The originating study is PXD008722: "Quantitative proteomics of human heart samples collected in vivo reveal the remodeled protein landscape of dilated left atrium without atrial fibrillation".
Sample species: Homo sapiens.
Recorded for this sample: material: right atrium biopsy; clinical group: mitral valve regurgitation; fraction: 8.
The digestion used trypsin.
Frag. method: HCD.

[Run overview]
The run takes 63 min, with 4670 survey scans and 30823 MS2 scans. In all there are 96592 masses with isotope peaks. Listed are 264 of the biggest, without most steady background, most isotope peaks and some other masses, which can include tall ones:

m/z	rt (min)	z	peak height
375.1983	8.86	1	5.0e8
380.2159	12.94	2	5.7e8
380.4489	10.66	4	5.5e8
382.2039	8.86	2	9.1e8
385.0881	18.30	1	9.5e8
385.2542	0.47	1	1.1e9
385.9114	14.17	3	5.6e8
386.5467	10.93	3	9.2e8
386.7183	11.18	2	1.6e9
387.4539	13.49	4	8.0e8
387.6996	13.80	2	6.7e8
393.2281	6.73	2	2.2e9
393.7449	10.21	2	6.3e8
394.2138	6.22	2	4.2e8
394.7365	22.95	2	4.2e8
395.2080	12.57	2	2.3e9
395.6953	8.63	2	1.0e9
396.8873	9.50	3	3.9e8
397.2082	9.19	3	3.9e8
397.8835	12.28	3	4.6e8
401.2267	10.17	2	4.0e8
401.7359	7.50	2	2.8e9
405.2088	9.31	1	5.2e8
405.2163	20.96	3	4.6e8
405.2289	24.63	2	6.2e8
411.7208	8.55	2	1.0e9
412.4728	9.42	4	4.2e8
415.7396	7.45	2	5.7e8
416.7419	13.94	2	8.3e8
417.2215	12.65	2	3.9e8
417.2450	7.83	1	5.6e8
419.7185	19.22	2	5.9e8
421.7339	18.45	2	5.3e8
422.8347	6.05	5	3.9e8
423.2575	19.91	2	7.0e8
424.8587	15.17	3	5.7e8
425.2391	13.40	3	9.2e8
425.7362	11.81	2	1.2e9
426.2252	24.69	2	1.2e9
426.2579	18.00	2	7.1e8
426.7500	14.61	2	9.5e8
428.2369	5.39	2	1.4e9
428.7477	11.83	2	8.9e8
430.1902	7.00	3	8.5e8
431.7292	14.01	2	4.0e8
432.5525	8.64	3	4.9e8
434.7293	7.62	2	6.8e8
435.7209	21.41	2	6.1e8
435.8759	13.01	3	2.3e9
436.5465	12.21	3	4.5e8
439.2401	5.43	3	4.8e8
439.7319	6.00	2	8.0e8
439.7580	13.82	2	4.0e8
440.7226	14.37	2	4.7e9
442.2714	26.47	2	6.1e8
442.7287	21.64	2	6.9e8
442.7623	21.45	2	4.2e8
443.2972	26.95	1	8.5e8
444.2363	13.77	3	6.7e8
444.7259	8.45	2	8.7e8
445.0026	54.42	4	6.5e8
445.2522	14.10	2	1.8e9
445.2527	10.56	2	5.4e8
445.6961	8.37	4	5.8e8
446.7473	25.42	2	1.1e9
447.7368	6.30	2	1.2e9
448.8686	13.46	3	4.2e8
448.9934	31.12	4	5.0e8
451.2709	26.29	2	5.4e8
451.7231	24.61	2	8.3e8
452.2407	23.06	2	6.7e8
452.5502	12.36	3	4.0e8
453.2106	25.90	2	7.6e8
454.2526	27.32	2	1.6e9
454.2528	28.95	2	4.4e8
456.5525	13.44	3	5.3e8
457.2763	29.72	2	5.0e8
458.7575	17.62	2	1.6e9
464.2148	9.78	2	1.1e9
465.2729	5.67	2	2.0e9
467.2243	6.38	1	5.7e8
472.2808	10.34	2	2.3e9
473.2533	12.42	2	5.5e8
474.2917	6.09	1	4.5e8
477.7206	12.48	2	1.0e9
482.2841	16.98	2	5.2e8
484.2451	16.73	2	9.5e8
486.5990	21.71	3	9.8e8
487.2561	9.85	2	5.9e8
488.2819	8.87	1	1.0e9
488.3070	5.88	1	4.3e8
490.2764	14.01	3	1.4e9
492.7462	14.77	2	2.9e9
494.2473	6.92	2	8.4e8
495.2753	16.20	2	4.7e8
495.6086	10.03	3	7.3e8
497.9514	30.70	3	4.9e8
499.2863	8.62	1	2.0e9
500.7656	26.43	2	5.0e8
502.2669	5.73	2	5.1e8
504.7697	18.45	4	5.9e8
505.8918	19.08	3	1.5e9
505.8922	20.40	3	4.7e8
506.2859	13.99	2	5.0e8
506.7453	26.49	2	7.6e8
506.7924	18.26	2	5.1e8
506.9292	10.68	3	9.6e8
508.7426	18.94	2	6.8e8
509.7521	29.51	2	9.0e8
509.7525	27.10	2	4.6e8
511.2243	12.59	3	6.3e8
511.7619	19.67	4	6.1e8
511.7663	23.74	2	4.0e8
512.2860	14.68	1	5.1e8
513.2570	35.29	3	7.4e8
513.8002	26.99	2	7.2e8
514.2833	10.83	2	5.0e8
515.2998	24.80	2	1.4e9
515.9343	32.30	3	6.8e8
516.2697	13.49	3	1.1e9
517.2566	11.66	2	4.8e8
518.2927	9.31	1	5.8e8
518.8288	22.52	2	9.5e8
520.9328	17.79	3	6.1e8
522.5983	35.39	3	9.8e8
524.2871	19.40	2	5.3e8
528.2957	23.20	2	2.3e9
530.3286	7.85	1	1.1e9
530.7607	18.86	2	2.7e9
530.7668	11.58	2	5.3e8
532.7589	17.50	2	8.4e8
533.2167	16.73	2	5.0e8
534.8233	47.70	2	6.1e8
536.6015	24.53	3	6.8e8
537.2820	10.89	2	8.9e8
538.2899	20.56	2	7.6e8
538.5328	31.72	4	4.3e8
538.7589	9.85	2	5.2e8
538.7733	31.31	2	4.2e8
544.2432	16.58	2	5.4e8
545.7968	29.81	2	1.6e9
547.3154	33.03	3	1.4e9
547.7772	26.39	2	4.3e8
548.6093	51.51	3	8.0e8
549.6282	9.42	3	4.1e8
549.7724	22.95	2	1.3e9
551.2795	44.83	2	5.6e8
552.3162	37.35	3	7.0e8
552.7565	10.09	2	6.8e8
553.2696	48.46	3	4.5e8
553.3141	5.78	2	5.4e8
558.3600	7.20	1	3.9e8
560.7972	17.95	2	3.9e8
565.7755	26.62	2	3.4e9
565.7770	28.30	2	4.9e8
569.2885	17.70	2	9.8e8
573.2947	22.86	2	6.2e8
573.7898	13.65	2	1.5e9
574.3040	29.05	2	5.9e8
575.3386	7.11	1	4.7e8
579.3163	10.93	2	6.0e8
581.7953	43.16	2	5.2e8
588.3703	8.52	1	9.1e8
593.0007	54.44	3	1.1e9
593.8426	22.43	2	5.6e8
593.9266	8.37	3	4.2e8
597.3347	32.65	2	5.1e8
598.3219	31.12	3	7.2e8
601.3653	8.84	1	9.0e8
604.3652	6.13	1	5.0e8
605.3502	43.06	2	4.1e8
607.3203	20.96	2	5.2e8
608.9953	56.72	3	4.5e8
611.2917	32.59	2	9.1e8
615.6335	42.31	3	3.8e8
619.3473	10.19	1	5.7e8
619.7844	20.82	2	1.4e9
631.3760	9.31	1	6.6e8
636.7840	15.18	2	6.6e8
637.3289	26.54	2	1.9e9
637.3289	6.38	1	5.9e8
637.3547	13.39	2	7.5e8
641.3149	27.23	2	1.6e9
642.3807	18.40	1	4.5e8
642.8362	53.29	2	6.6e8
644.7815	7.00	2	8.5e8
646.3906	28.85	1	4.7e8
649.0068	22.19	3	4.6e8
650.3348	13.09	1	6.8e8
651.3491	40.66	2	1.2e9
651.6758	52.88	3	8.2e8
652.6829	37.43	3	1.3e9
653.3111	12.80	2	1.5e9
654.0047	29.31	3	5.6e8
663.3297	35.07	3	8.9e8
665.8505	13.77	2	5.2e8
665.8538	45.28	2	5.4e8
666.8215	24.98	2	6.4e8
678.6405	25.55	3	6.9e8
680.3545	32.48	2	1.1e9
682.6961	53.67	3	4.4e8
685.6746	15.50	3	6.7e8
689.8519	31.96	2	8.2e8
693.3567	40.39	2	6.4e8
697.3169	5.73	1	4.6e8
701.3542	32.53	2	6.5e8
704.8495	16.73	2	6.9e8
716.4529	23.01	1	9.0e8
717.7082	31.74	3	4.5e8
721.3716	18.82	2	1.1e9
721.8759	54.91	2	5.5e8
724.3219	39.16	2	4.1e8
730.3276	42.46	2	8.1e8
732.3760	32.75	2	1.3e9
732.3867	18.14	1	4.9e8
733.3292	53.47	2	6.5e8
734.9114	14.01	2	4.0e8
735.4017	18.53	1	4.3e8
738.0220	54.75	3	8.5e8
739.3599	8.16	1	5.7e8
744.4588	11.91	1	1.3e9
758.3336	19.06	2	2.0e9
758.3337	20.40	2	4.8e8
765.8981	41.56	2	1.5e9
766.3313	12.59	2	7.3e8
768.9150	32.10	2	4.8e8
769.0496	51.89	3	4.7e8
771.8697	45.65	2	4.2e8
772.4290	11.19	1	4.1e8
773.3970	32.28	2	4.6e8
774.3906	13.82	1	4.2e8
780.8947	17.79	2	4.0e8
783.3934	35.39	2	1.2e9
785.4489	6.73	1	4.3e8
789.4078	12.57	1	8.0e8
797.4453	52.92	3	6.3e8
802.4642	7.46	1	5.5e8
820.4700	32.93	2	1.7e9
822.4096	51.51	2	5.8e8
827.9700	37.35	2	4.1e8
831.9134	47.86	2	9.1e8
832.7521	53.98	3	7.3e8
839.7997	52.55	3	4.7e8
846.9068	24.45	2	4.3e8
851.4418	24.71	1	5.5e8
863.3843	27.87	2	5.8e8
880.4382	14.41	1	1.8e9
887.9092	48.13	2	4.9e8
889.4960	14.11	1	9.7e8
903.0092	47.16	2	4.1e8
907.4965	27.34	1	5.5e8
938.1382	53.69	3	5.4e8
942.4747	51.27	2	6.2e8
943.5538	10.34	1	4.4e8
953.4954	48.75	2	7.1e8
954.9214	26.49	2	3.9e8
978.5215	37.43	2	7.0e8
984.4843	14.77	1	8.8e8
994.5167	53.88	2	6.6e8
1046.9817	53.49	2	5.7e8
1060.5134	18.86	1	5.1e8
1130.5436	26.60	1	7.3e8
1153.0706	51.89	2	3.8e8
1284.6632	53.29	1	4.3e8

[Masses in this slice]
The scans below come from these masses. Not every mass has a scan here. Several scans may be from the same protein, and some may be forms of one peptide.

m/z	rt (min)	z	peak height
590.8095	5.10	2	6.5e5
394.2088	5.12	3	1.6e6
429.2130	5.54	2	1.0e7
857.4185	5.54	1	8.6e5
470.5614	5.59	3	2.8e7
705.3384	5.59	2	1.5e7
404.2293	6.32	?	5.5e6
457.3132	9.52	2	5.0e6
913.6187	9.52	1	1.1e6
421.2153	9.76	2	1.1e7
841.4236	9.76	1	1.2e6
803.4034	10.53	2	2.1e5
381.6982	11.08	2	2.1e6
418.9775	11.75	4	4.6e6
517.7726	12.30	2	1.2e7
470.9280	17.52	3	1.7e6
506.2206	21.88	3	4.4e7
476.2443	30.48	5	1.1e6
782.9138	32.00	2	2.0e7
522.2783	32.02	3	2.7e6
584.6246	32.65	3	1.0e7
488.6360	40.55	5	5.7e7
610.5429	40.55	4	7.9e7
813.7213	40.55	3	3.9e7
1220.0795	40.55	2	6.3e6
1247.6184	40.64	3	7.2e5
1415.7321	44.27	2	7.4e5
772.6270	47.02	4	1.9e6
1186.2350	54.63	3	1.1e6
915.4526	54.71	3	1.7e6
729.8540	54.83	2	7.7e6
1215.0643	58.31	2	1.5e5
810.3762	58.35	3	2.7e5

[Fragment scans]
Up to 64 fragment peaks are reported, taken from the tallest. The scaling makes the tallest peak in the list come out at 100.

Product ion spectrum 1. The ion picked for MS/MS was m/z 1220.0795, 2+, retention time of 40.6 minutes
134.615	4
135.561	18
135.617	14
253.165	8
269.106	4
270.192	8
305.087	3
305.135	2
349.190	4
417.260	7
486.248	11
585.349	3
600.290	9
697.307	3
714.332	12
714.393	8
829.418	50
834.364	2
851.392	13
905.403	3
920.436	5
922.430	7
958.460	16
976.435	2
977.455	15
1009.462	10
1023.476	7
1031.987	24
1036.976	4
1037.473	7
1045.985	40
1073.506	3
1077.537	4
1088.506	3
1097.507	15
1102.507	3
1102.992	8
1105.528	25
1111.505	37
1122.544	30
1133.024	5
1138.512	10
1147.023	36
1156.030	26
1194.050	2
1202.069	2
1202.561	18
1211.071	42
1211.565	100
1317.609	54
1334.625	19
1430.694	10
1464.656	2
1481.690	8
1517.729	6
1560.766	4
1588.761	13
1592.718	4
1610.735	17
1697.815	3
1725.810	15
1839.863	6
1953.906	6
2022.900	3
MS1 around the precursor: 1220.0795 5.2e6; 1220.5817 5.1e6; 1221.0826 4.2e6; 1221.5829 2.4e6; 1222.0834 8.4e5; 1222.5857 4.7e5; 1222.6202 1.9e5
Fragment annotation: 349.190 (y3 +MAK); 486.248 (y4 +H); 600.290 (y5 +N); 714.332 (y6 +N); 851.392 (y7 +H); 922.430 (y8 +A); 1009.462 (y9 +S); 1122.544 (y10 +L); 1334.625 (y12 +PD); 1481.690 (y13 +F); 1610.735 (y14 +E); 2022.900 (y18); 270.192 (b2 +LR); 417.260 (b3 +F); 585.349 (b5 +PA); 714.393 (b6 +E); 829.418 (b7 +D); 958.460 (b8 +E); 1105.528 (b9 +F); 1317.609 (b11 +PD); 1430.694 (b12 +L); 1517.729 (b13 +S); 1588.761 (b14 +A); 1725.810 (b15 +H); 1839.863 (b16 +N); 920.436 (b16 2+); 1953.906 (b17 +N); 977.455 (b17 2+); 1045.985 (b18 2+ +H); 1111.505 (b19 2+ +M); 1147.023 (b20 2+ +A); 697.307 (y6-NH3); 834.364 (y7-NH3); 905.403 (y8-NH3); 1464.656 (y13-NH3); 1592.718 (y14-H2O); 253.165 (b2-NH3); 1088.506 (b9-NH3); 1036.976 (b18-H2O 2+); 1037.473 (b18-NH3 2+); 1102.507 (b19-H2O 2+); 1102.992 (b19-NH3 2+); 1138.512 (b20-NH3 2+); 1077.537 (a9); 1560.766 (a14); 1697.815 (a15); 1211.071 (prec-H2O 2+); 1211.565 (prec-NH3 2+); 269.106 (int HM)
Rank 1: LRFPAEDEFPDLSAHNNHMAK
P(correct): 99%

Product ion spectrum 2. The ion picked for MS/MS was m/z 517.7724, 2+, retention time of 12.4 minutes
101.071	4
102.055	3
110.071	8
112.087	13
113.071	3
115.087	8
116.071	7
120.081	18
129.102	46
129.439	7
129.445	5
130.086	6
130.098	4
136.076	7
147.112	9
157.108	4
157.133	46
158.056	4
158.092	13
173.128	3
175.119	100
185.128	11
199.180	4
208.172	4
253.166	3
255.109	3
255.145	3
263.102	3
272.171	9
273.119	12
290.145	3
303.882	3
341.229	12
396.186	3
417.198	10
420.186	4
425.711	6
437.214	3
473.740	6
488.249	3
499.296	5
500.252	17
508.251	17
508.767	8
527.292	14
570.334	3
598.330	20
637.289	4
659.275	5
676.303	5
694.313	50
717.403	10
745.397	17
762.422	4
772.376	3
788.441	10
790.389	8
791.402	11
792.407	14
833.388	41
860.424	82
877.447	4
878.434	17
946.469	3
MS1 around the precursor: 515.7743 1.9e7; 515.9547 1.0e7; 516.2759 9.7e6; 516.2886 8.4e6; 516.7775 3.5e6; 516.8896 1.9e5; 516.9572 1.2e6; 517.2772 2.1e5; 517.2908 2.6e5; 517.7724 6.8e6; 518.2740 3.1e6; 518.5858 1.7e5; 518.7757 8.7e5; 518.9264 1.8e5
Fragment annotation: 175.119 (y1 +R); 290.145 (y2 +D); 437.214 (y3 +F); 508.251 (y4 +A); 637.289 (y5 +E); 694.313 (y6 +G); 425.711 (y7 2+ +R); 185.128 (b2 +AI); 341.229 (b3 +R); 527.292 (b5 +GE); 598.330 (b6 +A); 745.397 (b7 +F); 860.424 (b8 +D); 157.108 (y1-H2O); 158.092 (y1-NH3); 273.119 (y2-NH3); 420.186 (y3-NH3); 676.303 (y6-H2O); 833.388 (y7-NH3); 417.198 (y7-NH3 2+); 946.469 (y8-NH3); 473.740 (y8-NH3 2+); 255.145 (b5-H2O 2+); 157.133 (a2); 499.296 (a5); 570.334 (a6); 717.403 (a7); 508.767 (prec-H2O 2+); 263.102 (int FD); 102.055 (imm. E); 112.087 (imm. R-NH3); 120.081 (imm. F)
Rank 1: AIRGEAFDR
P(correct): 99%

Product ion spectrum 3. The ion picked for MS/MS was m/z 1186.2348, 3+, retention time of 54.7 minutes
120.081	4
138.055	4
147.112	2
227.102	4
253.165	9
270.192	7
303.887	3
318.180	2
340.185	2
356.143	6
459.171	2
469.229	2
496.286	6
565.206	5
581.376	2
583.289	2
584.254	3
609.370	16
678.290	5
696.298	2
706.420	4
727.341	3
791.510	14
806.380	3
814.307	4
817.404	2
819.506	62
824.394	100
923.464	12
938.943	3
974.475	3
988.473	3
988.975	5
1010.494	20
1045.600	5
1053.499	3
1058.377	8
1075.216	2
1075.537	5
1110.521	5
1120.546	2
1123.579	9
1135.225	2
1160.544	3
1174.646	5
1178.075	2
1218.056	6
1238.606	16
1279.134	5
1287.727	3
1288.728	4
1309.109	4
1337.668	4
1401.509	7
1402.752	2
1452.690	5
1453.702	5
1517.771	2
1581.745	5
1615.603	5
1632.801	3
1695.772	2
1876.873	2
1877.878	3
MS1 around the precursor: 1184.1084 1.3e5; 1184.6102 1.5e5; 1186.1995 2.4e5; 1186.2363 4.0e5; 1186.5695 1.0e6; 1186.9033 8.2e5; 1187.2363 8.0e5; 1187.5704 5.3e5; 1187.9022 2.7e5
Fragment annotation: 147.112 (y1 +K); 583.289 (y4 +C[+57.0215]YL); 727.341 (y6 +GS); 824.394 (y7 +P); 923.464 (y8 +V); 1010.494 (y9 +S); 1123.579 (y10 +L); 1238.606 (y11 +D); 1337.668 (y12 +V); 1452.690 (y13 +D); 1581.745 (y14 +E); 270.192 (b2 +IR); 496.286 (b4 +PE); 609.370 (b5 +I); 706.420 (b6 +P); 819.506 (b7 +I); 1045.600 (b9 +PE); 1174.646 (b10 +E); 1287.727 (b11 +L); 1402.752 (b12 +D); 1517.771 (b13 +D); 1632.801 (b14 +D); 1876.873 (b16 +ED); 938.943 (b16 2+); 988.473 (b17 2+ +V); 806.380 (y7-H2O); 253.165 (b2-NH3); 1309.109 (b23-NH3 2+); 581.376 (a5); 791.510 (a7); 227.102 (int PE); 340.185 (int PEI); 356.143 (int PEE); 459.171 (int LDDD); 469.229 (int IPEE); 565.206 (int PGSC[+57.0215]Y); 584.254 (int PEELD); 678.290 (int PGSC[+57.0215]YL); 988.975 (b17 2+ isotope); 1288.728 (b11 isotope); 1453.702 (y13 isotope); 1877.878 (b16 isotope)
Rank 1: IRPEIPIPEELDDDEDVEDVDLSVPGSC[+57.0215]YLK
P(correct): 99%

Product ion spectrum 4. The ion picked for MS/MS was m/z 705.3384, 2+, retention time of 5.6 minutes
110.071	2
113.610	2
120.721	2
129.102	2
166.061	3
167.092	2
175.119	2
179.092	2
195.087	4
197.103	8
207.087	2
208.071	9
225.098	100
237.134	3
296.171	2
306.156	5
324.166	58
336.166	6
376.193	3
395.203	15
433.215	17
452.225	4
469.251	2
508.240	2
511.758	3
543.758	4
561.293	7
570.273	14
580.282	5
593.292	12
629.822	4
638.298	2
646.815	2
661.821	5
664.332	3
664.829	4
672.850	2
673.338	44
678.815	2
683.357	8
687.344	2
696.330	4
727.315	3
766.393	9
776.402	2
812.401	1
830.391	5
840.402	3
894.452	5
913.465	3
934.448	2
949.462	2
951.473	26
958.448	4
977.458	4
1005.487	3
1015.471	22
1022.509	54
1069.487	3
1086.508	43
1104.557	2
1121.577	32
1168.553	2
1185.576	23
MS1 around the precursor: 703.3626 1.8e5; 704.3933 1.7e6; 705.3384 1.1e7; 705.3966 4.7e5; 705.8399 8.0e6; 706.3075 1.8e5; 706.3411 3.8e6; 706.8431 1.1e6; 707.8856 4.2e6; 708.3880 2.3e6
Fragment annotation: 175.119 (y1 +R); 376.193 (y4 +GGS); 433.215 (y5 +G); 570.273 (y6 +H); 683.357 (y7 +L); 830.391 (y8 +M[+15.9949]); 958.448 (y9 +Q); 1015.471 (y10 +G); 508.240 (y10 2+); 1086.508 (y11 +A); 543.758 (y11 2+); 1185.576 (y12 +V); 593.292 (y12 2+); 661.821 (y13 2+ +H); 225.098 (b2 +SH); 324.166 (b3 +V); 395.203 (b4 +A); 452.225 (b5 +G); 580.282 (b6 +Q); 727.315 (b7 +M[+15.9949]); 840.402 (b8 +L); 977.458 (b9 +H); 766.393 (y8-CH4SO); 894.452 (y9-CH4SO); 951.473 (y10-CH4SO); 1022.509 (y11-CH4SO); 1069.487 (y11-NH3); 511.758 (y11-CH4SO 2+); 1121.577 (y12-CH4SO); 1168.553 (y12-NH3); 561.293 (y12-CH4SO 2+); 629.822 (y13-CH4SO 2+); 207.087 (b2-H2O); 306.156 (b3-H2O); 776.402 (b8-CH4SO); 913.465 (b9-CH4SO); 197.103 (a2); 296.171 (a3); 949.462 (a9); 673.338 (prec-CH4SO 2+); 696.330 (prec-H2O 2+); 167.092 (int HG-CO); 195.087 (int HG); 237.134 (int HV); 110.071 (imm. H)
Rank 1: SHVAGQM[+15.9949]LHGGGSR
P(correct): 99%

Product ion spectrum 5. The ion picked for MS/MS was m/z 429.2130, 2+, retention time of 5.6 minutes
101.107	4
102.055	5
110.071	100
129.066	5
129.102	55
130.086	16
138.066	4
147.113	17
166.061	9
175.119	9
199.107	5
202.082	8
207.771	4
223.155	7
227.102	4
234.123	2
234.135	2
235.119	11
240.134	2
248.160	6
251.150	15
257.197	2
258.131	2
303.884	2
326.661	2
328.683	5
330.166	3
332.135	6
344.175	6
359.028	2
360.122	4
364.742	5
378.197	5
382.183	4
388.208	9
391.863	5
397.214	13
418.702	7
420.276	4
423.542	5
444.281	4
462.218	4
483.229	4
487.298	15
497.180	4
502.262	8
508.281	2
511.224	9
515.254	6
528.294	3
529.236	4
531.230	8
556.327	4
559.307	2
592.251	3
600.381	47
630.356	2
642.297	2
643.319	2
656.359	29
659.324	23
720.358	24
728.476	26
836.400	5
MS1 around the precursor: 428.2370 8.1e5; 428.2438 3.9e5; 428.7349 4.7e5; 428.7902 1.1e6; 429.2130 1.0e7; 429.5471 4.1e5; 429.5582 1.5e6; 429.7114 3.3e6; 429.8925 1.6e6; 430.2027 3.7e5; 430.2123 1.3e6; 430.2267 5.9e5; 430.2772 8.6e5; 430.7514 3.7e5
Fragment annotation: 147.113 (y1 +K); 248.160 (y2 +T); 508.281 (y4 +M[+15.9949]L); 720.358 (y6 +PD); 235.119 (b2 +HP); 497.180 (b4 +DM[+15.9949]); 129.102 (y1-H2O); 130.086 (y1-NH3); 444.281 (y4-CH4SO); 559.307 (y5-CH4SO); 656.359 (y6-CH4SO); 332.135 (b3-H2O); 592.251 (b5-H2O); 397.214 (prec-CH4SO 2+); 360.122 (int PDM[+15.9949]); 101.107 (imm. K); 110.071 (imm. H)
Rank 1: HPDM[+15.9949]LTK
P(correct): 99%

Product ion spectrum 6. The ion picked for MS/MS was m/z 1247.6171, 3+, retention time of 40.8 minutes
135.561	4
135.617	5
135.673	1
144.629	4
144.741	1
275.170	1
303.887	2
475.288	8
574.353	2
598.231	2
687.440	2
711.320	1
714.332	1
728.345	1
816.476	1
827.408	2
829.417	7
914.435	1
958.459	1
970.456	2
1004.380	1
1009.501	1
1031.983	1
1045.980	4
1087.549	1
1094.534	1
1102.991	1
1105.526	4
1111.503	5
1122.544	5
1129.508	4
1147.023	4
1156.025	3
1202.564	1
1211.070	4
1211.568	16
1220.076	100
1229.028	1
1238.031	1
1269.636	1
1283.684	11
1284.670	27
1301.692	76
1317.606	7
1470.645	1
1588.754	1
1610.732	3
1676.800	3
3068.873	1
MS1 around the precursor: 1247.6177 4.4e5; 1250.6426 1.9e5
Fragment annotation: 1269.636 (y22 2+); 829.417 (b7); 958.459 (b8 +E); 1105.526 (b9 +F); 1317.606 (b11 +PD); 1588.754 (b14 +LSA); 1045.980 (b18 2+); 1111.503 (b19 2+ +M); 1147.023 (b20 2+ +A); 1211.070 (b21 2+ +K); 1102.991 (b19-NH3 2+); 1211.568 (b21 2+ isotope)
Rank 1: LRFPAEDEFPDLSAHNNHMAKVLTP[+15.9949]ELYAELR picked at isotope +1
P(correct): 90%

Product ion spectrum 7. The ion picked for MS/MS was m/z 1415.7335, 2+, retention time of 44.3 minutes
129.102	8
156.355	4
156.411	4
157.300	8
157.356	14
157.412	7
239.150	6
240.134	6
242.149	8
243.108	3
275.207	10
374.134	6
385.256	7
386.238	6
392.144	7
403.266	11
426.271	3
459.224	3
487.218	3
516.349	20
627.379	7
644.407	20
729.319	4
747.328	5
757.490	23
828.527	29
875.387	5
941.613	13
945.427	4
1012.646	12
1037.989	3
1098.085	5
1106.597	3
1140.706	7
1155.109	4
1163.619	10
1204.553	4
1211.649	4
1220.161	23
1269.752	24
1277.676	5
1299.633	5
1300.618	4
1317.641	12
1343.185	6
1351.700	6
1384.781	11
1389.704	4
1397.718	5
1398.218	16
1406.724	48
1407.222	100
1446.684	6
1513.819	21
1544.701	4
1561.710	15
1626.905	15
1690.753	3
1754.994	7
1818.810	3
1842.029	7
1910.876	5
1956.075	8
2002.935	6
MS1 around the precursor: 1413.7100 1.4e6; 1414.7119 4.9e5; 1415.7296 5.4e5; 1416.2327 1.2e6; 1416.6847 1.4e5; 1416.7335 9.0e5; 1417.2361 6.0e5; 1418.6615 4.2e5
Fragment annotation: nothing assigned
Rank 1: no reliable match

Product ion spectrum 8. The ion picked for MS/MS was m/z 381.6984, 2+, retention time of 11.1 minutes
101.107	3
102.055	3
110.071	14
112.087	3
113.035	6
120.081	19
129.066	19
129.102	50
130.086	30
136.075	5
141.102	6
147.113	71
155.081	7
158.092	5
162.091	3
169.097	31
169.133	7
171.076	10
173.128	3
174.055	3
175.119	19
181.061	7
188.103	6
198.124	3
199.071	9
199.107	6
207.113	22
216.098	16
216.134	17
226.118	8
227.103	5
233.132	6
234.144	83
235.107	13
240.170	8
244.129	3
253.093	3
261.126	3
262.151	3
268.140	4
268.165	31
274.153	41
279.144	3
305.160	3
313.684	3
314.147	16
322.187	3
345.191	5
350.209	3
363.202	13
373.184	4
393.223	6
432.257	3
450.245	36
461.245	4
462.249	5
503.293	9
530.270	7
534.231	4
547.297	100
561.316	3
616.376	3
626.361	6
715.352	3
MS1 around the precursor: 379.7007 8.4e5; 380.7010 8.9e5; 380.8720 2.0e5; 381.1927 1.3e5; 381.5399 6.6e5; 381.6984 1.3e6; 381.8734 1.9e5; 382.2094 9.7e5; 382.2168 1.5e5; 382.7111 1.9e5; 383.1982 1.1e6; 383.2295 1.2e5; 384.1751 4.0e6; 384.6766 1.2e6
Fragment annotation: 175.119 (y1 +R); 322.187 (y2 +F); 393.223 (y3 +A); 450.245 (y4 +G); 547.297 (y5 +P); 274.153 (y5 2+); 216.098 (b2 +TN); 158.092 (y1-NH3); 305.160 (y2-NH3); 530.270 (y5-NH3); 199.071 (b2-NH3); 188.103 (a2); 373.184 (prec-NH3 2+); 226.118 (int PGA); 112.087 (imm. R-NH3); 120.081 (imm. F)
Rank 1: TNPGAFR
P(correct): 99%

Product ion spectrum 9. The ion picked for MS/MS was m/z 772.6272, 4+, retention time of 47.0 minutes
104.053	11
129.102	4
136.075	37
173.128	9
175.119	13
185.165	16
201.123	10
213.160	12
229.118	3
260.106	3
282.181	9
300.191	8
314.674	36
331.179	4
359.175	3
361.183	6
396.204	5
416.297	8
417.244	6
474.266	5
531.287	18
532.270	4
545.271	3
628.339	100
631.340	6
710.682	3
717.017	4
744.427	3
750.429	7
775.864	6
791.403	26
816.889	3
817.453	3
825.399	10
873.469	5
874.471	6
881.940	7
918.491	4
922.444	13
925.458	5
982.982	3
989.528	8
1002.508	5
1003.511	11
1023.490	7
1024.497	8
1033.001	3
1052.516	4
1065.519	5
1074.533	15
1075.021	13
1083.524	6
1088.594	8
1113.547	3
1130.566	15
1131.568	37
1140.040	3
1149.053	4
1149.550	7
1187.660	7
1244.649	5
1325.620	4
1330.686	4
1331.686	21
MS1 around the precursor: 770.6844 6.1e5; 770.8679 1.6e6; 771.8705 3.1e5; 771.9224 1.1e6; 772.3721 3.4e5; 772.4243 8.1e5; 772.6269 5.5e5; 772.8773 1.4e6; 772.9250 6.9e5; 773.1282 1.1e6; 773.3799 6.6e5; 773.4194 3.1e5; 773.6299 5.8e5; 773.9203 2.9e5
Fragment annotation: 175.119 (y1 +R); 361.183 (y3 +AD); 474.266 (y4 +I); 531.287 (y5 +G); 628.339 (y6 +P); 314.674 (y6 2+); 791.403 (y7 +Y); 396.204 (y7 2+); 922.444 (y8 +M); 1023.490 (y9 +T); 1033.001 (b19 2+); 1083.524 (b20 2+ +T); 1149.053 (b21 2+ +M); 1024.497 (b19-NH3 2+); 1075.021 (b20-NH3 2+); 1140.040 (b21-H2O 2+); 173.128 (int TV-CO); 185.165 (int VL-CO); 201.123 (int TV); 213.160 (int VL); 229.118 (int DI); 282.181 (int VLS-H2O); 300.191 (int VLS); 104.053 (imm. M); 136.075 (imm. Y); 1149.550 (b21 2+ isotope)
Rank 1: C[+57.0215]DVDIRKDLYANTVLSGGSTMYPGIADR
P(correct): 90%

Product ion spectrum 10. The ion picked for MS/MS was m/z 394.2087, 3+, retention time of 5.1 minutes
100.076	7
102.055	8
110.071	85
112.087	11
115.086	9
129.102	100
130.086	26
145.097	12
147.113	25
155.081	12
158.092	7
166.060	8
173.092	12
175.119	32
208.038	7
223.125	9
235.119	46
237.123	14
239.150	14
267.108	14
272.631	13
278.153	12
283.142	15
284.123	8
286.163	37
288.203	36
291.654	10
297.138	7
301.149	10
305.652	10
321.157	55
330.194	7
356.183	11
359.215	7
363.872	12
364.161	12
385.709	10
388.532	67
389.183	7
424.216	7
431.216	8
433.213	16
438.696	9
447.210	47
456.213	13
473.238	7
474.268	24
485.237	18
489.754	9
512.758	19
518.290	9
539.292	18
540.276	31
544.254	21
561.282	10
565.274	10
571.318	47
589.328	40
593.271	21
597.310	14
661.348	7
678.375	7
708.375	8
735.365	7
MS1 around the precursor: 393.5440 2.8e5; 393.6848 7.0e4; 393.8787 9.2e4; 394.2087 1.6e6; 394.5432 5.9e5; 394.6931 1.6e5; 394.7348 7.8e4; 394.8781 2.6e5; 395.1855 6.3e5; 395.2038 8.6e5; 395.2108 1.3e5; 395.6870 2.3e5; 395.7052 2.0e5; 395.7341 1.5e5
Fragment annotation: 175.119 (y1 +R); 288.203 (y2 +L); 474.268 (y4 +GE); 571.318 (y5 +P); 286.163 (y5 2+); 708.375 (y6 +H); 512.758 (y8 2+ +C[+57.0215]R); 473.238 (b3 +RC[+57.0215]R); 237.123 (b3 2+); 305.652 (b4 2+ +H); 447.210 (b7 2+ +PGE); 158.092 (y1-NH3); 456.213 (b3-NH3); 593.271 (b4-NH3); 297.138 (b4-NH3 2+); 438.696 (b7-NH3 2+); 388.532 (prec-NH3 3+); 284.123 (int PGE); 102.055 (imm. E); 110.071 (imm. H); 112.087 (imm. R-NH3)
Rank 1: RC[+57.0215]RHPGELR
P(correct): 99%

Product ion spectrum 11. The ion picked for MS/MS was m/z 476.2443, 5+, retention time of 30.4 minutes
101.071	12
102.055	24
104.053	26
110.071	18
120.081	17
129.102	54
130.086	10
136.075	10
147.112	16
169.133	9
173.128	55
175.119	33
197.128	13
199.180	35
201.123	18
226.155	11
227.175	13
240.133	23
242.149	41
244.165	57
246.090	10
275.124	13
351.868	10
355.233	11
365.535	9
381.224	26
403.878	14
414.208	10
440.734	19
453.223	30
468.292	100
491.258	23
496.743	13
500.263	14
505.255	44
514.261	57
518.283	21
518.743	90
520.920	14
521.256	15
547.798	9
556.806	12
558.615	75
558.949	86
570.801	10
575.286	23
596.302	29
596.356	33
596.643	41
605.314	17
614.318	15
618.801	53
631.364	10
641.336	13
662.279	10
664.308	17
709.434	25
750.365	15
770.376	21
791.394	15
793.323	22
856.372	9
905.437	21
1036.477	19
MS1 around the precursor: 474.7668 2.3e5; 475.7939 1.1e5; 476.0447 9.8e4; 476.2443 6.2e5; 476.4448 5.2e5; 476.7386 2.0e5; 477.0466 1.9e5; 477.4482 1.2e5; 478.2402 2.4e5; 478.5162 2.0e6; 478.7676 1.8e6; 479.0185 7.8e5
Fragment annotation: 147.112 (y1 +K); 244.165 (y2 +P); 381.224 (y3 +H); 518.283 (y4 +H); 631.364 (y5 +L); 791.394 (y6 +C[+57.0215]); 905.437 (y7 +N); 453.223 (y7 2+); 1036.477 (y8 +M); 518.743 (y8 2+); 575.286 (y9 2+ +I); 618.801 (y10 2+ +S); 614.318 (b5); 514.261 (b8 2+ +RQE); 570.801 (b9 2+ +I); 491.258 (b12 3+ +SIM); 129.102 (y1-H2O); 130.086 (y1-NH3); 226.155 (y2-H2O); 240.133 (b2-H2O); 596.302 (b5-H2O); 440.734 (b7-H2O 2+); 505.255 (b8-H2O 2+); 605.314 (b10-H2O 2+); 102.055 (a1); 173.128 (int IS-CO); 201.123 (int IS); 246.090 (int MN); 275.124 (int HH); 414.208 (int RQE); 101.071 (imm. Q); 104.053 (imm. M); 110.071 (imm. H)
Rank 1: EKENIRQEISIMNC[+57.0215]LHHPK picked at isotope +1
P(correct): 99%

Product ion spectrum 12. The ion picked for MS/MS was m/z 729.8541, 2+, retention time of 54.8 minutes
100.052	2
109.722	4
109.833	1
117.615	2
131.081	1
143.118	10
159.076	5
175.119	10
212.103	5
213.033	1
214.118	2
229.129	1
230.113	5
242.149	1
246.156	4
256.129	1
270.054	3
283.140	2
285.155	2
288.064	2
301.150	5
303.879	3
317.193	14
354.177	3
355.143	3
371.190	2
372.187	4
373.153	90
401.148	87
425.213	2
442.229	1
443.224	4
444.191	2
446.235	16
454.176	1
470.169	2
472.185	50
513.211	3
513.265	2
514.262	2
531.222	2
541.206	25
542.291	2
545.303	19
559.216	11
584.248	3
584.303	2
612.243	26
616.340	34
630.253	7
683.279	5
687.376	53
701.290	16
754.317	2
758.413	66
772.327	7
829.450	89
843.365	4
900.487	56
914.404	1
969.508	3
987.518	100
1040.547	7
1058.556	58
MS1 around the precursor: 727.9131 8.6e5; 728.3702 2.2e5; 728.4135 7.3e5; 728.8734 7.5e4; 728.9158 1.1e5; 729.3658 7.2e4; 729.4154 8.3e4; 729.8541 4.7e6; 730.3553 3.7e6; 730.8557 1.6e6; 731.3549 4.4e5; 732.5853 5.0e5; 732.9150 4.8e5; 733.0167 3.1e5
Fragment annotation: 175.119 (y1 +R); 246.156 (y2 +A); 317.193 (y3 +A); 446.235 (y4 +E); 545.303 (y5 +V); 616.340 (y6 +A); 687.376 (y7 +A); 758.413 (y8 +A); 829.450 (y9 +A); 900.487 (y10 +A); 987.518 (y11 +S); 1058.556 (y12 +A); 288.064 (b3 +C[+39.9949]SG); 401.148 (b4 +I); 472.185 (b5 +A); 559.216 (b6 +S); 630.253 (b7 +A); 701.290 (b8 +A); 772.327 (b9 +A); 843.365 (b10 +A); 914.404 (b11 +A); 229.129 (y2-NH3); 969.508 (y11-H2O); 1040.547 (y12-H2O); 213.033 (b2-H2O); 270.054 (b3-H2O); 454.176 (b5-H2O); 541.206 (b6-H2O); 612.243 (b7-H2O); 683.279 (b8-H2O); 754.317 (b9-H2O); 373.153 (a4); 444.191 (a5); 531.222 (a6); 131.081 (int AS-CO); 159.076 (int AS); 212.103 (int ASA-H2O); 214.118 (int AAA); 230.113 (int ASA); 242.149 (int GIA); 285.155 (int AAAA); 301.150 (int ASAA); 371.190 (int AAVE)
Rank 1: C[+39.9949]SGIASAAAAAVEAAR
P(correct): 75%

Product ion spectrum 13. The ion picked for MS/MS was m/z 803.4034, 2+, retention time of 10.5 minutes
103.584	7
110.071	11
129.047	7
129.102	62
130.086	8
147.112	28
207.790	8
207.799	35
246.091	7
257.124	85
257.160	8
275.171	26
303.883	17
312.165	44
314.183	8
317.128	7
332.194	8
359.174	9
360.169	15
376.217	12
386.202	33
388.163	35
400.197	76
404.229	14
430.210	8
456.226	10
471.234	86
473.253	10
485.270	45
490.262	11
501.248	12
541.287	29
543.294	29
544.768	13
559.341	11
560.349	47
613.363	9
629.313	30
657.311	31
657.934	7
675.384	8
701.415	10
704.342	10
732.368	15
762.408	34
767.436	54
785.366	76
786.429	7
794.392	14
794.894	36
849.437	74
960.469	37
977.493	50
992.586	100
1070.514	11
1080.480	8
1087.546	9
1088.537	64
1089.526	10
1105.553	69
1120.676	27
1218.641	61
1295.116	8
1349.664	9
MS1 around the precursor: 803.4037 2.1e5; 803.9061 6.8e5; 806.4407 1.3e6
Fragment annotation: 147.112 (y1 +K); 275.171 (y3 +GA); 376.217 (y4 +T); 490.262 (y5 +N); 762.408 (y8 +GSK); 849.437 (y9 +S); 977.493 (y10 +Q); 1105.553 (y11 +Q); 1218.641 (y12 +L); 1349.664 (y13 +M); 732.368 (y14 2+ +N); 257.124 (b3 +AAN); 388.163 (b4 +M); 501.248 (b5 +L); 629.313 (b6 +Q); 129.102 (y1-H2O); 130.086 (y1-NH3); 257.160 (y3-H2O); 960.469 (y10-NH3); 1087.546 (y11-H2O); 1088.537 (y11-NH3); 544.768 (y11-NH3 2+); 657.311 (b13-H2O 2+); 360.169 (a4); 473.253 (a5); 794.392 (prec-H2O 2+); 794.894 (prec-NH3 2+); 246.091 (int NM); 317.128 (int ANM); 359.174 (int NML); 430.210 (int ANML)
Rank 1: AANMLQQSGSKNTGAK
P(correct): 99%

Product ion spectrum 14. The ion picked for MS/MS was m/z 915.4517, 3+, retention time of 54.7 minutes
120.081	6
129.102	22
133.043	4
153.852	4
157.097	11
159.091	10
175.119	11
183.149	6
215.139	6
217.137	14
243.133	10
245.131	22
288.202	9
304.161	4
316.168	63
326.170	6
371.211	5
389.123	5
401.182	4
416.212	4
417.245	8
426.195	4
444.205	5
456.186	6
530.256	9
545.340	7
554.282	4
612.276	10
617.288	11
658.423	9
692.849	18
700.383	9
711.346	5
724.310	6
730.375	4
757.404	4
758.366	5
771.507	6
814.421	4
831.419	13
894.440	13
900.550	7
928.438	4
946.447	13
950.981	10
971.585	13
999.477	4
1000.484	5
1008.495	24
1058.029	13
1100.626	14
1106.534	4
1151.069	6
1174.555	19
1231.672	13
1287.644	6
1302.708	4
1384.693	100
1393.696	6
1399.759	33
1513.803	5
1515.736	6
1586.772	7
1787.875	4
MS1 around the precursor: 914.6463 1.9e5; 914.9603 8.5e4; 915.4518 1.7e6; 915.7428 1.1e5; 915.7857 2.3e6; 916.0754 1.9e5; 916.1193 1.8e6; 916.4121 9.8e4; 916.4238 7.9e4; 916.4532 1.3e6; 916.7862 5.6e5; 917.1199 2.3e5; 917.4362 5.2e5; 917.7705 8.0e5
Fragment annotation: 175.119 (y1 +R); 288.202 (y2 +I); 417.245 (y3 +E); 545.340 (y4 +K); 658.423 (y5 +L); 771.507 (y6 +I); 900.550 (y7 +E); 971.585 (y8 +A); 1100.626 (y9 +E); 1231.672 (y10 +M); 1302.708 (y11 +A); 1399.759 (y12 +P); 700.383 (y12 2+); 1513.803 (y13 +N); 757.404 (y13 2+); 814.421 (y14 2+ +N); 1787.875 (y15 +C[+57.0215]); 894.440 (y15 2+); 950.981 (y16 2+ +I); 1008.495 (y17 2+ +D); 1058.029 (y18 2+ +V); 1151.069 (y19 2+ +W); 157.097 (b2 +GV); 444.205 (b5 +EGT); 426.195 (b5-H2O); 612.276 (b6-H2O); 711.346 (b7-H2O); 129.102 (a2); 416.212 (a5); 215.139 (int EI-CO); 243.133 (int EI); 389.123 (int C[+57.0215]NN); 401.182 (int WVD); 133.043 (imm. C(cam)); 159.091 (imm. W)
Rank 1: GVEGTWVDIC[+57.0215]NNPAMEAEILKEIR
P(correct): 99%
Likely also present: MLAMPIDLDTLSPEER [z=2] - 245.131 (b2); 304.161 (y2); 316.168 (b3); 530.256 (y4); 617.288 (y5); 730.375 (y6); 831.419 (y7); 946.447 (y8); 1000.484 (b9); 1174.555 (y10); 1287.644 (y11); 1384.693 (y12); 1515.736 (y13); 1586.772 (y14)

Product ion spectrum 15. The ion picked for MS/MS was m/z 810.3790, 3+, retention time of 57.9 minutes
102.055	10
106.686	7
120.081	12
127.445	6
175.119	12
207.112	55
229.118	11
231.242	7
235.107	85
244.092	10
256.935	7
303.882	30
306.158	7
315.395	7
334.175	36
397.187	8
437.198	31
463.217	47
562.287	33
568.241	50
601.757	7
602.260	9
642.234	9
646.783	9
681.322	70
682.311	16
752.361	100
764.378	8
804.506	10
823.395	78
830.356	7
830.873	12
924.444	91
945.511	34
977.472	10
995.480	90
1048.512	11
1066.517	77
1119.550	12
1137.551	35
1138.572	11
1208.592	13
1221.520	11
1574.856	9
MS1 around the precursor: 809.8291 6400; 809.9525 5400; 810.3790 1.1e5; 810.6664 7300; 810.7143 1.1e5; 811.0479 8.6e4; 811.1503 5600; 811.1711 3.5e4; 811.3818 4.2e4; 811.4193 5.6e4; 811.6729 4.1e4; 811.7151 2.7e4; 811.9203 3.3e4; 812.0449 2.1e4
Fragment annotation: 175.119 (y1 +R); 306.158 (y2 +M); 437.198 (y3 +M); 568.241 (y4 +M); 681.322 (y5 +I); 752.361 (y6 +A); 823.395 (y7 +A); 924.444 (y8 +T); 995.480 (y9 +A); 1066.517 (y10 +A); 1137.551 (y11 +A); 1208.592 (y12 +A); 235.107 (b2 +SF); 334.175 (b3 +V); 463.217 (b4 +E); 562.287 (b5 +V); 1221.520 (b11); 977.472 (y9-H2O); 1048.512 (y10-H2O); 1119.550 (y11-H2O); 207.112 (a2); 229.118 (int VE); 244.092 (int NE); 102.055 (imm. E); 120.081 (imm. F)
Rank 1: SFVEVNEEGTEAAAATAAIMMMR
P(correct): 99%

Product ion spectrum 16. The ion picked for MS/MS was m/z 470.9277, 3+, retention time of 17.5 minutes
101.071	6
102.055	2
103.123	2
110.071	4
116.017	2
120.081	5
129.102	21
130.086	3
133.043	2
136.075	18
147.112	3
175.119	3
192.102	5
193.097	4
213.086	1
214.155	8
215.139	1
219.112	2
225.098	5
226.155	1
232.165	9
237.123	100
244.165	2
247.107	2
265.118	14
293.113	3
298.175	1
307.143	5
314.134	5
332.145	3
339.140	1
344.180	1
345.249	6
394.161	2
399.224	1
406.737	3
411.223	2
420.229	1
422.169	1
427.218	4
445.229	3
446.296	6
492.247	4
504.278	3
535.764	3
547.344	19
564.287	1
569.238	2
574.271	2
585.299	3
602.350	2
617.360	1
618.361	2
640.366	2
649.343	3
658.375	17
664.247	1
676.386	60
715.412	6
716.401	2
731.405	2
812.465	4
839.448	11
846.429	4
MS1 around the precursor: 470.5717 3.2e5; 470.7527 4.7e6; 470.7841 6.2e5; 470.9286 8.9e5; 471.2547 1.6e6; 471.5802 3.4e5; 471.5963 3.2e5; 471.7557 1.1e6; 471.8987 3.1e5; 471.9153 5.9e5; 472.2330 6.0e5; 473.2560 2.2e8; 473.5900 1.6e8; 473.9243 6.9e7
Fragment annotation: 175.119 (y1 +R); 504.278 (y4 +TVE); 617.360 (y5 +L); 731.405 (y6 +N); 846.429 (y7 +D); 492.247 (y8 2+ +H); 535.764 (y9 2+ +S); 585.299 (y10 2+ +V); 649.343 (y11 2+ +K); 102.055 (imm. E); 110.071 (imm. H)
Rank 1: LKVSHDNLTVER
P(correct): 90%

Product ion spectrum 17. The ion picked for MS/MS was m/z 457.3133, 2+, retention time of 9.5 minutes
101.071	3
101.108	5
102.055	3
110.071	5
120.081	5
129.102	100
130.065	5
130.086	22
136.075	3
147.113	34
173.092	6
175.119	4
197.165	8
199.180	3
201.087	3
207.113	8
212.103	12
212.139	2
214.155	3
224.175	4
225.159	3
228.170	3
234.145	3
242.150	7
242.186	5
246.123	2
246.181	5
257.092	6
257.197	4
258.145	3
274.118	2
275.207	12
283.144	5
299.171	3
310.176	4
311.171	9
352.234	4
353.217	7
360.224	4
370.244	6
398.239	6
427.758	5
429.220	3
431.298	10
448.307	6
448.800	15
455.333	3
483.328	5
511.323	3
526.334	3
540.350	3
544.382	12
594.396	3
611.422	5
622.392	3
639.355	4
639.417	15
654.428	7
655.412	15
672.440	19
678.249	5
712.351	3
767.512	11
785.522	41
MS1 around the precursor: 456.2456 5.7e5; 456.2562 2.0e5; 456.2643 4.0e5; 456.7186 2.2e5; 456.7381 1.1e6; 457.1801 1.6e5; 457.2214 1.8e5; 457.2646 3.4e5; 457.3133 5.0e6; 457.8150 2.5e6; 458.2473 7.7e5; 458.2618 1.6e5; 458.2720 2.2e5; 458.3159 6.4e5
Fragment annotation: 147.113 (y1 +K); 275.207 (y2 +K); 431.298 (y4 +GV); 544.382 (y5 +I); 672.440 (y6 +Q); 785.522 (y7 +L); 242.186 (b2 +KL); 370.244 (b3 +Q); 483.328 (b4 +I); 540.350 (b5 +G); 639.417 (b6 +V); 767.512 (b7 +K); 129.102 (y1-H2O); 130.086 (y1-NH3); 257.197 (y2-H2O); 655.412 (y6-NH3); 224.175 (b2-H2O); 225.159 (b2-NH3); 352.234 (b3-H2O); 353.217 (b3-NH3); 622.392 (b6-NH3); 101.108 (a1); 455.333 (a4); 611.422 (a6); 448.307 (prec-H2O 2+); 448.800 (prec-NH3 2+); 214.155 (int LQ-CO); 228.170 (int VK); 242.150 (int LQ); 299.171 (int QIG); 398.239 (int QIGV); 101.071 (imm. Q)
Rank 1: KLQIGVKK
P(correct): 99%

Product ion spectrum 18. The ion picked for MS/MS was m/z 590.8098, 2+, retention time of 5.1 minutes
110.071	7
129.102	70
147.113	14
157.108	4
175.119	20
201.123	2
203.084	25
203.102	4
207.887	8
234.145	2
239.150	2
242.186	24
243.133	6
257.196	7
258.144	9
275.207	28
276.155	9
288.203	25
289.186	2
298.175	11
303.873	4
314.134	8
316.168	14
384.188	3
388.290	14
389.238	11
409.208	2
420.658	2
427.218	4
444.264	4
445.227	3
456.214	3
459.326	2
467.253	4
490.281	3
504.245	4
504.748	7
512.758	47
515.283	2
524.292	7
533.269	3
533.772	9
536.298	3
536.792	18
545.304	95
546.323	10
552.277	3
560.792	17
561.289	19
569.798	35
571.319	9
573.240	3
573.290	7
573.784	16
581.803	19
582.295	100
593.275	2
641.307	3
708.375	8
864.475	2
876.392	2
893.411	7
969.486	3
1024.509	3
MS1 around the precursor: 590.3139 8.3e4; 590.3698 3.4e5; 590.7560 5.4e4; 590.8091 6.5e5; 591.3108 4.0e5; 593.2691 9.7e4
The same neutral mass as scan 10, at another charge and at about the same time. Shared peaks include that scan's y1, y2, y5, y6 and y8 2+.
Fragment annotation: 175.119 (y1 +R); 288.203 (y2 +L); 571.319 (y5 +PGE); 708.375 (y6 +H); 864.475 (y7 +R); 1024.509 (y8 +C[+57.0215]); 512.758 (y8 2+); 893.411 (b7); 157.108 (y1-H2O); 504.245 (y8-NH3 2+); 456.214 (b3-NH3); 593.275 (b4-NH3); 876.392 (b7-NH3); 581.803 (prec-H2O 2+); 582.295 (prec-NH3 2+); 110.071 (imm. H)
Rank 1: RC[+57.0215]RHPGELR
P(correct): 99%

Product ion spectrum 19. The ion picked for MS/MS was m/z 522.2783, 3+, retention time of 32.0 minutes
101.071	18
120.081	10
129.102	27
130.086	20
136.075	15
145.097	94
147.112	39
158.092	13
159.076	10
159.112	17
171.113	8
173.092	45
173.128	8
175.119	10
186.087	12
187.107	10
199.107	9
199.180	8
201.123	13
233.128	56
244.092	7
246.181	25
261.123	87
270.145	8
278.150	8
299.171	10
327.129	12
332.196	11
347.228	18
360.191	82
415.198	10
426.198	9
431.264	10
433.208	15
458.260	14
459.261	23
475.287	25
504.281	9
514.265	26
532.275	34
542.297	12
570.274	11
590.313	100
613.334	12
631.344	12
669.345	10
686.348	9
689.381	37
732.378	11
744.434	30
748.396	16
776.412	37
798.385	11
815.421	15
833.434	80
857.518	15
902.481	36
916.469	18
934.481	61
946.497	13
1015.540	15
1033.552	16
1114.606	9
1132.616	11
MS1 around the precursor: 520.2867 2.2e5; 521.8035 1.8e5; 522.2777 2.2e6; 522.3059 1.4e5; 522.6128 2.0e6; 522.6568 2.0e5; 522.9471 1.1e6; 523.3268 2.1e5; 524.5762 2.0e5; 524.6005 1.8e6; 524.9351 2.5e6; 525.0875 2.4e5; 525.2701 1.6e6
Fragment annotation: 147.112 (y1 +K); 246.181 (y2 +V); 347.228 (y3 +T); 475.287 (y4 +Q); 590.313 (y5 +D); 689.381 (y6 +V); 776.412 (y7 +S); 833.434 (y8 +G); 934.481 (y9 +T); 1033.552 (y10 +V); 1132.616 (y11 +V); 173.092 (b2 +TA); 270.145 (b3 +P); 433.208 (b4 +Y); 532.275 (b5 +V); 631.344 (b6 +V); 129.102 (y1-H2O); 130.086 (y1-NH3); 458.260 (y4-NH3); 815.421 (y8-H2O); 916.469 (y9-H2O); 1015.540 (y10-H2O); 1114.606 (y11-H2O); 415.198 (b4-H2O); 514.265 (b5-H2O); 613.334 (b6-H2O); 145.097 (a2); 504.281 (a5); 159.076 (int TG); 159.112 (int SV-CO); 173.128 (int VT-CO); 187.107 (int SV); 201.123 (int VT); 233.128 (int PY-CO); 244.092 (int DQ); 261.123 (int PY); 360.191 (int PYV); 459.261 (int PYVV); 101.071 (imm. Q); 136.075 (imm. Y)
Rank 1: TAPYVVTGSVDQTVK
P(correct): 99%

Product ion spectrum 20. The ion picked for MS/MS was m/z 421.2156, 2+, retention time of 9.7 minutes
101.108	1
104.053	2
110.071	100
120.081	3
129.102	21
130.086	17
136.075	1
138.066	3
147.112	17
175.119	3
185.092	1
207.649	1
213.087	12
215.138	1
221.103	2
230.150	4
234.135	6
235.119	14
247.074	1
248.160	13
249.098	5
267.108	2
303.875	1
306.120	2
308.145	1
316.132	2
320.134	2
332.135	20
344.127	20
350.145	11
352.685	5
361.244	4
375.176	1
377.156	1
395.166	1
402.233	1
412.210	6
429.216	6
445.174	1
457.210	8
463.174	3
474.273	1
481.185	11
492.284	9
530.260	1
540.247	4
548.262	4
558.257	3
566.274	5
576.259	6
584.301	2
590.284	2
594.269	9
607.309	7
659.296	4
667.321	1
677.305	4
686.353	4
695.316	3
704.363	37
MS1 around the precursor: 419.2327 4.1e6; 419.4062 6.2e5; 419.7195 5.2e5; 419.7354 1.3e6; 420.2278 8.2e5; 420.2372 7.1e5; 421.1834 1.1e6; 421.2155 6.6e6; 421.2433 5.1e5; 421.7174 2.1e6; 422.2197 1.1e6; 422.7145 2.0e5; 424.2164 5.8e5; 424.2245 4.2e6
Compared with scan 5, the neutral mass is about 15.99 Da lighter. The peaks in common include scan 5's b2, y1 and y2. Moved by the same mass: scan 5's b4 to 481.185, y4 to 492.284, y6 to 704.363.
Fragment annotation: 147.112 (y1 +K); 248.160 (y2 +T); 361.244 (y3 +L); 492.284 (y4 +M); 607.309 (y5 +D); 704.363 (y6 +P); 352.685 (y6 2+); 235.119 (b2 +HP); 350.145 (b3 +D); 481.185 (b4 +M); 594.269 (b5 +L); 695.316 (b6 +T); 129.102 (y1-H2O); 130.086 (y1-NH3); 230.150 (y2-H2O); 474.273 (y4-H2O); 590.284 (y5-NH3); 686.353 (y6-H2O); 332.135 (b3-H2O); 463.174 (b4-H2O); 576.259 (b5-H2O); 677.305 (b6-H2O); 566.274 (a5); 667.321 (a6); 412.210 (prec-H2O 2+); 185.092 (int PD-CO); 213.087 (int PD); 215.138 (int LT); 247.074 (int DM); 344.127 (int PDM); 457.210 (int PDML); 558.257 (int PDMLT); 101.108 (imm. K); 104.053 (imm. M); 110.071 (imm. H)
Rank 1: HPDMLTK
P(correct): 99%

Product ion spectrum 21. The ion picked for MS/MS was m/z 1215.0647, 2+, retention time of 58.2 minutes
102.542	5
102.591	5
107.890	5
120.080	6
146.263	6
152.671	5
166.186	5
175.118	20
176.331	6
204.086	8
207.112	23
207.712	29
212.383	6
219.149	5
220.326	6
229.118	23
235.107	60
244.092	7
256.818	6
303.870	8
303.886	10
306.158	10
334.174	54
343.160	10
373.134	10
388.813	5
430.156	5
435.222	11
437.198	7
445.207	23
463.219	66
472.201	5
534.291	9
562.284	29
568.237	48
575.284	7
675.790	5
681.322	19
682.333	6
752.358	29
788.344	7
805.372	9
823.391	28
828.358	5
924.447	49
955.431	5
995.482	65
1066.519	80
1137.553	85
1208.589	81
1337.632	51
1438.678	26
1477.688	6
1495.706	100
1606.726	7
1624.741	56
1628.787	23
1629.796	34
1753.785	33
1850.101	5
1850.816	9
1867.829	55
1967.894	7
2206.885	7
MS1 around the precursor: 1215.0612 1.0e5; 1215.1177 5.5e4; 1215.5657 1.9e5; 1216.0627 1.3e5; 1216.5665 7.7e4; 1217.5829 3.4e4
The same neutral mass as scan 15, at another charge and at about the same time. Shared peaks include that scan's y5, y6, y7, y8, y9, y10, y11 and y12.
Fragment annotation: 175.118 (y1 +R); 306.158 (y2 +M); 437.198 (y3 +M); 568.237 (y4 +M); 681.322 (y5 +I); 752.358 (y6 +A); 823.391 (y7 +A); 924.447 (y8 +T); 995.482 (y9 +A); 1066.519 (y10 +A); 1137.553 (y11 +A); 1208.589 (y12 +A); 1337.632 (y13 +E); 1438.678 (y14 +T); 1495.706 (y15 +G); 1624.741 (y16 +E); 1753.785 (y17 +E); 1867.829 (y18 +N); 235.107 (b2 +SF); 334.174 (b3 +V); 463.219 (b4 +E); 562.284 (b5 +V); 805.372 (b7 +NE); 1606.726 (b16); 1477.688 (y15-H2O); 1850.816 (y18-NH3); 445.207 (b4-H2O); 788.344 (b7-NH3); 207.112 (a2); 435.222 (a4); 534.291 (a5); 229.118 (int VE); 244.092 (int NE); 343.160 (int EVN); 373.134 (int NEE); 430.156 (int NEEG); 472.201 (int EVNE); 120.080 (imm. F)
Rank 1: SFVEVNEEGTEAAAATAAIMMMR
P(correct): 99%

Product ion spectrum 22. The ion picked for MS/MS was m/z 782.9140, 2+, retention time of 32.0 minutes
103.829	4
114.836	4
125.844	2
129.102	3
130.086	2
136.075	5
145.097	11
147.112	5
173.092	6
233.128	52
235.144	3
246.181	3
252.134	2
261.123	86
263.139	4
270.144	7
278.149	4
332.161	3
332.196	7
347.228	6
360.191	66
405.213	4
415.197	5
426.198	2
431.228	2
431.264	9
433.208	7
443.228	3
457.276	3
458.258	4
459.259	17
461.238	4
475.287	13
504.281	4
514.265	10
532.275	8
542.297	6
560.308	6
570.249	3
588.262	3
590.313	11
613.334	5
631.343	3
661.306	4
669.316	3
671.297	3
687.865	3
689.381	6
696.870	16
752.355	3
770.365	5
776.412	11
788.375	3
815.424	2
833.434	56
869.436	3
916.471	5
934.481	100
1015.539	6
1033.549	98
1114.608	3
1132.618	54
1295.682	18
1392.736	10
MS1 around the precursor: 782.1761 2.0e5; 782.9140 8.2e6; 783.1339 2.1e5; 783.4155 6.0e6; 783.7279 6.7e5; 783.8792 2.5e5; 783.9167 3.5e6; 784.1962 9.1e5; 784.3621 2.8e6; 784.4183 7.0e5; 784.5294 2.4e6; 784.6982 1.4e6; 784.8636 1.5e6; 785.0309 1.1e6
The same neutral mass as scan 19, at another charge and at about the same time. The peaks in common include scan 19's y4, y5, y6, y7, y8, y9, y10 and y11.
Fragment annotation: 147.112 (y1 +K); 246.181 (y2 +V); 347.228 (y3 +T); 475.287 (y4 +Q); 590.313 (y5 +D); 689.381 (y6 +V); 776.412 (y7 +S); 833.434 (y8 +G); 934.481 (y9 +T); 1033.549 (y10 +V); 1132.618 (y11 +V); 1295.682 (y12 +Y); 1392.736 (y13 +P); 696.870 (y13 2+); 173.092 (b2 +TA); 270.144 (b3 +P); 433.208 (b4 +Y); 532.275 (b5 +V); 631.343 (b6 +V); 129.102 (y1-H2O); 130.086 (y1-NH3); 457.276 (y4-H2O); 458.258 (y4-NH3); 815.424 (y8-H2O); 916.471 (y9-H2O); 1015.539 (y10-H2O); 1114.608 (y11-H2O); 687.865 (y13-H2O 2+); 252.134 (b3-H2O); 415.197 (b4-H2O); 514.265 (b5-H2O); 613.334 (b6-H2O); 145.097 (a2); 405.213 (a4); 504.281 (a5); 233.128 (int PY-CO); 235.144 (int YV-CO); 261.123 (int PY); 263.139 (int YV); 332.161 (int APY); 360.191 (int PYV); 431.228 (int APYV); 459.259 (int PYVV); 560.308 (int PYVVT); 136.075 (imm. Y)
Rank 1: TAPYVVTGSVDQTVK
P(correct): 99%

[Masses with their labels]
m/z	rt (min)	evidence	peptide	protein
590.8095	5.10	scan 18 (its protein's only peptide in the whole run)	RC[+57.0215]RHPGELR	C4BPA (rests on one peptide)
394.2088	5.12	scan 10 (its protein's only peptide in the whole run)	RC[+57.0215]RHPGELR	C4BPA (rests on one peptide)
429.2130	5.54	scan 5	HPDM[+15.9949]LTK	CPB2
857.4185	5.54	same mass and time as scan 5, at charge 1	HPDM[+15.9949]LTK	CPB2
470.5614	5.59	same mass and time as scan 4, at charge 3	SHVAGQM[+15.9949]LHGGGSR	CRAT
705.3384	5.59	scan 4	SHVAGQM[+15.9949]LHGGGSR	CRAT
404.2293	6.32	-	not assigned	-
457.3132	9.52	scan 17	KLQIGVKK	FKBP2
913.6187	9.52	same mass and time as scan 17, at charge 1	KLQIGVKK	FKBP2
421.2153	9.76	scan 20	HPDMLTK	CPB2
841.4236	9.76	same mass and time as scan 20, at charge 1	HPDMLTK	CPB2
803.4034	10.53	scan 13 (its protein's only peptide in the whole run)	AANMLQQSGSKNTGAK	RECQL (rests on one peptide)
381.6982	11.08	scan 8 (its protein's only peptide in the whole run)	TNPGAFR	FRYL (rests on one peptide)
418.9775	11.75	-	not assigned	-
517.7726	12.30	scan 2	AIRGEAFDR	CRAT
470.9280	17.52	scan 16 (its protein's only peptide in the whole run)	LKVSHDNLTVER	MID1 (rests on one peptide)
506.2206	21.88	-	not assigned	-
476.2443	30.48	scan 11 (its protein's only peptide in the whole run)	EKENIRQEISIMNC[+57.0215]LHHPK picked at isotope +1	MYLK (rests on one peptide)
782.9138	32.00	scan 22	TAPYVVTGSVDQTVK	PAFAH1B1
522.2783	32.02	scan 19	TAPYVVTGSVDQTVK	PAFAH1B1
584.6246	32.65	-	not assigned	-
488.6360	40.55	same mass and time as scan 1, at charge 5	LRFPAEDEFPDLSAHNNHMAK	CKB
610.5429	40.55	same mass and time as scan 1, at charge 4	LRFPAEDEFPDLSAHNNHMAK	CKB
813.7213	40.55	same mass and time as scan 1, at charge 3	LRFPAEDEFPDLSAHNNHMAK	CKB
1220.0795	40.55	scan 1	LRFPAEDEFPDLSAHNNHMAK	CKB
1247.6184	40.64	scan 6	LRFPAEDEFPDLSAHNNHMAKVLTP[+15.9949]ELYAELR picked at isotope +1	CKB
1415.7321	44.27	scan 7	not assigned	-
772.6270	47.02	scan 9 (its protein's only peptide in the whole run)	C[+57.0215]DVDIRKDLYANTVLSGGSTMYPGIADR	ACTBL2 (rests on one peptide)
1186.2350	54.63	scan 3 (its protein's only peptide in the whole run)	IRPEIPIPEELDDDEDVEDVDLSVPGSC[+57.0215]YLK	FOCAD (rests on one peptide)
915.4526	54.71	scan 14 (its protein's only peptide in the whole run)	GVEGTWVDIC[+57.0215]NNPAMEAEILKEIR	ACSL4 (rests on one peptide)
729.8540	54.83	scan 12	C[+39.9949]SGIASAAAAAVEAAR (uncertain)	QPRT, if the peptide is right
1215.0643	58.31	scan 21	SFVEVNEEGTEAAAATAAIMMMR	SERPINB6
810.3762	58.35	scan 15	SFVEVNEEGTEAAAATAAIMMMR	SERPINB6

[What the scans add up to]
- Scans 1 and 6: 2 peptides of Creatine kinase B-type (CKB, P12277). These scans cover residues 12-43 of its 381 residues.
- Scans 2 and 4: 2 peptides of Carnitine O-acetyltransferase (CRAT, P43155). These scans cover residues 302-315 and 510-518 of its 626 residues.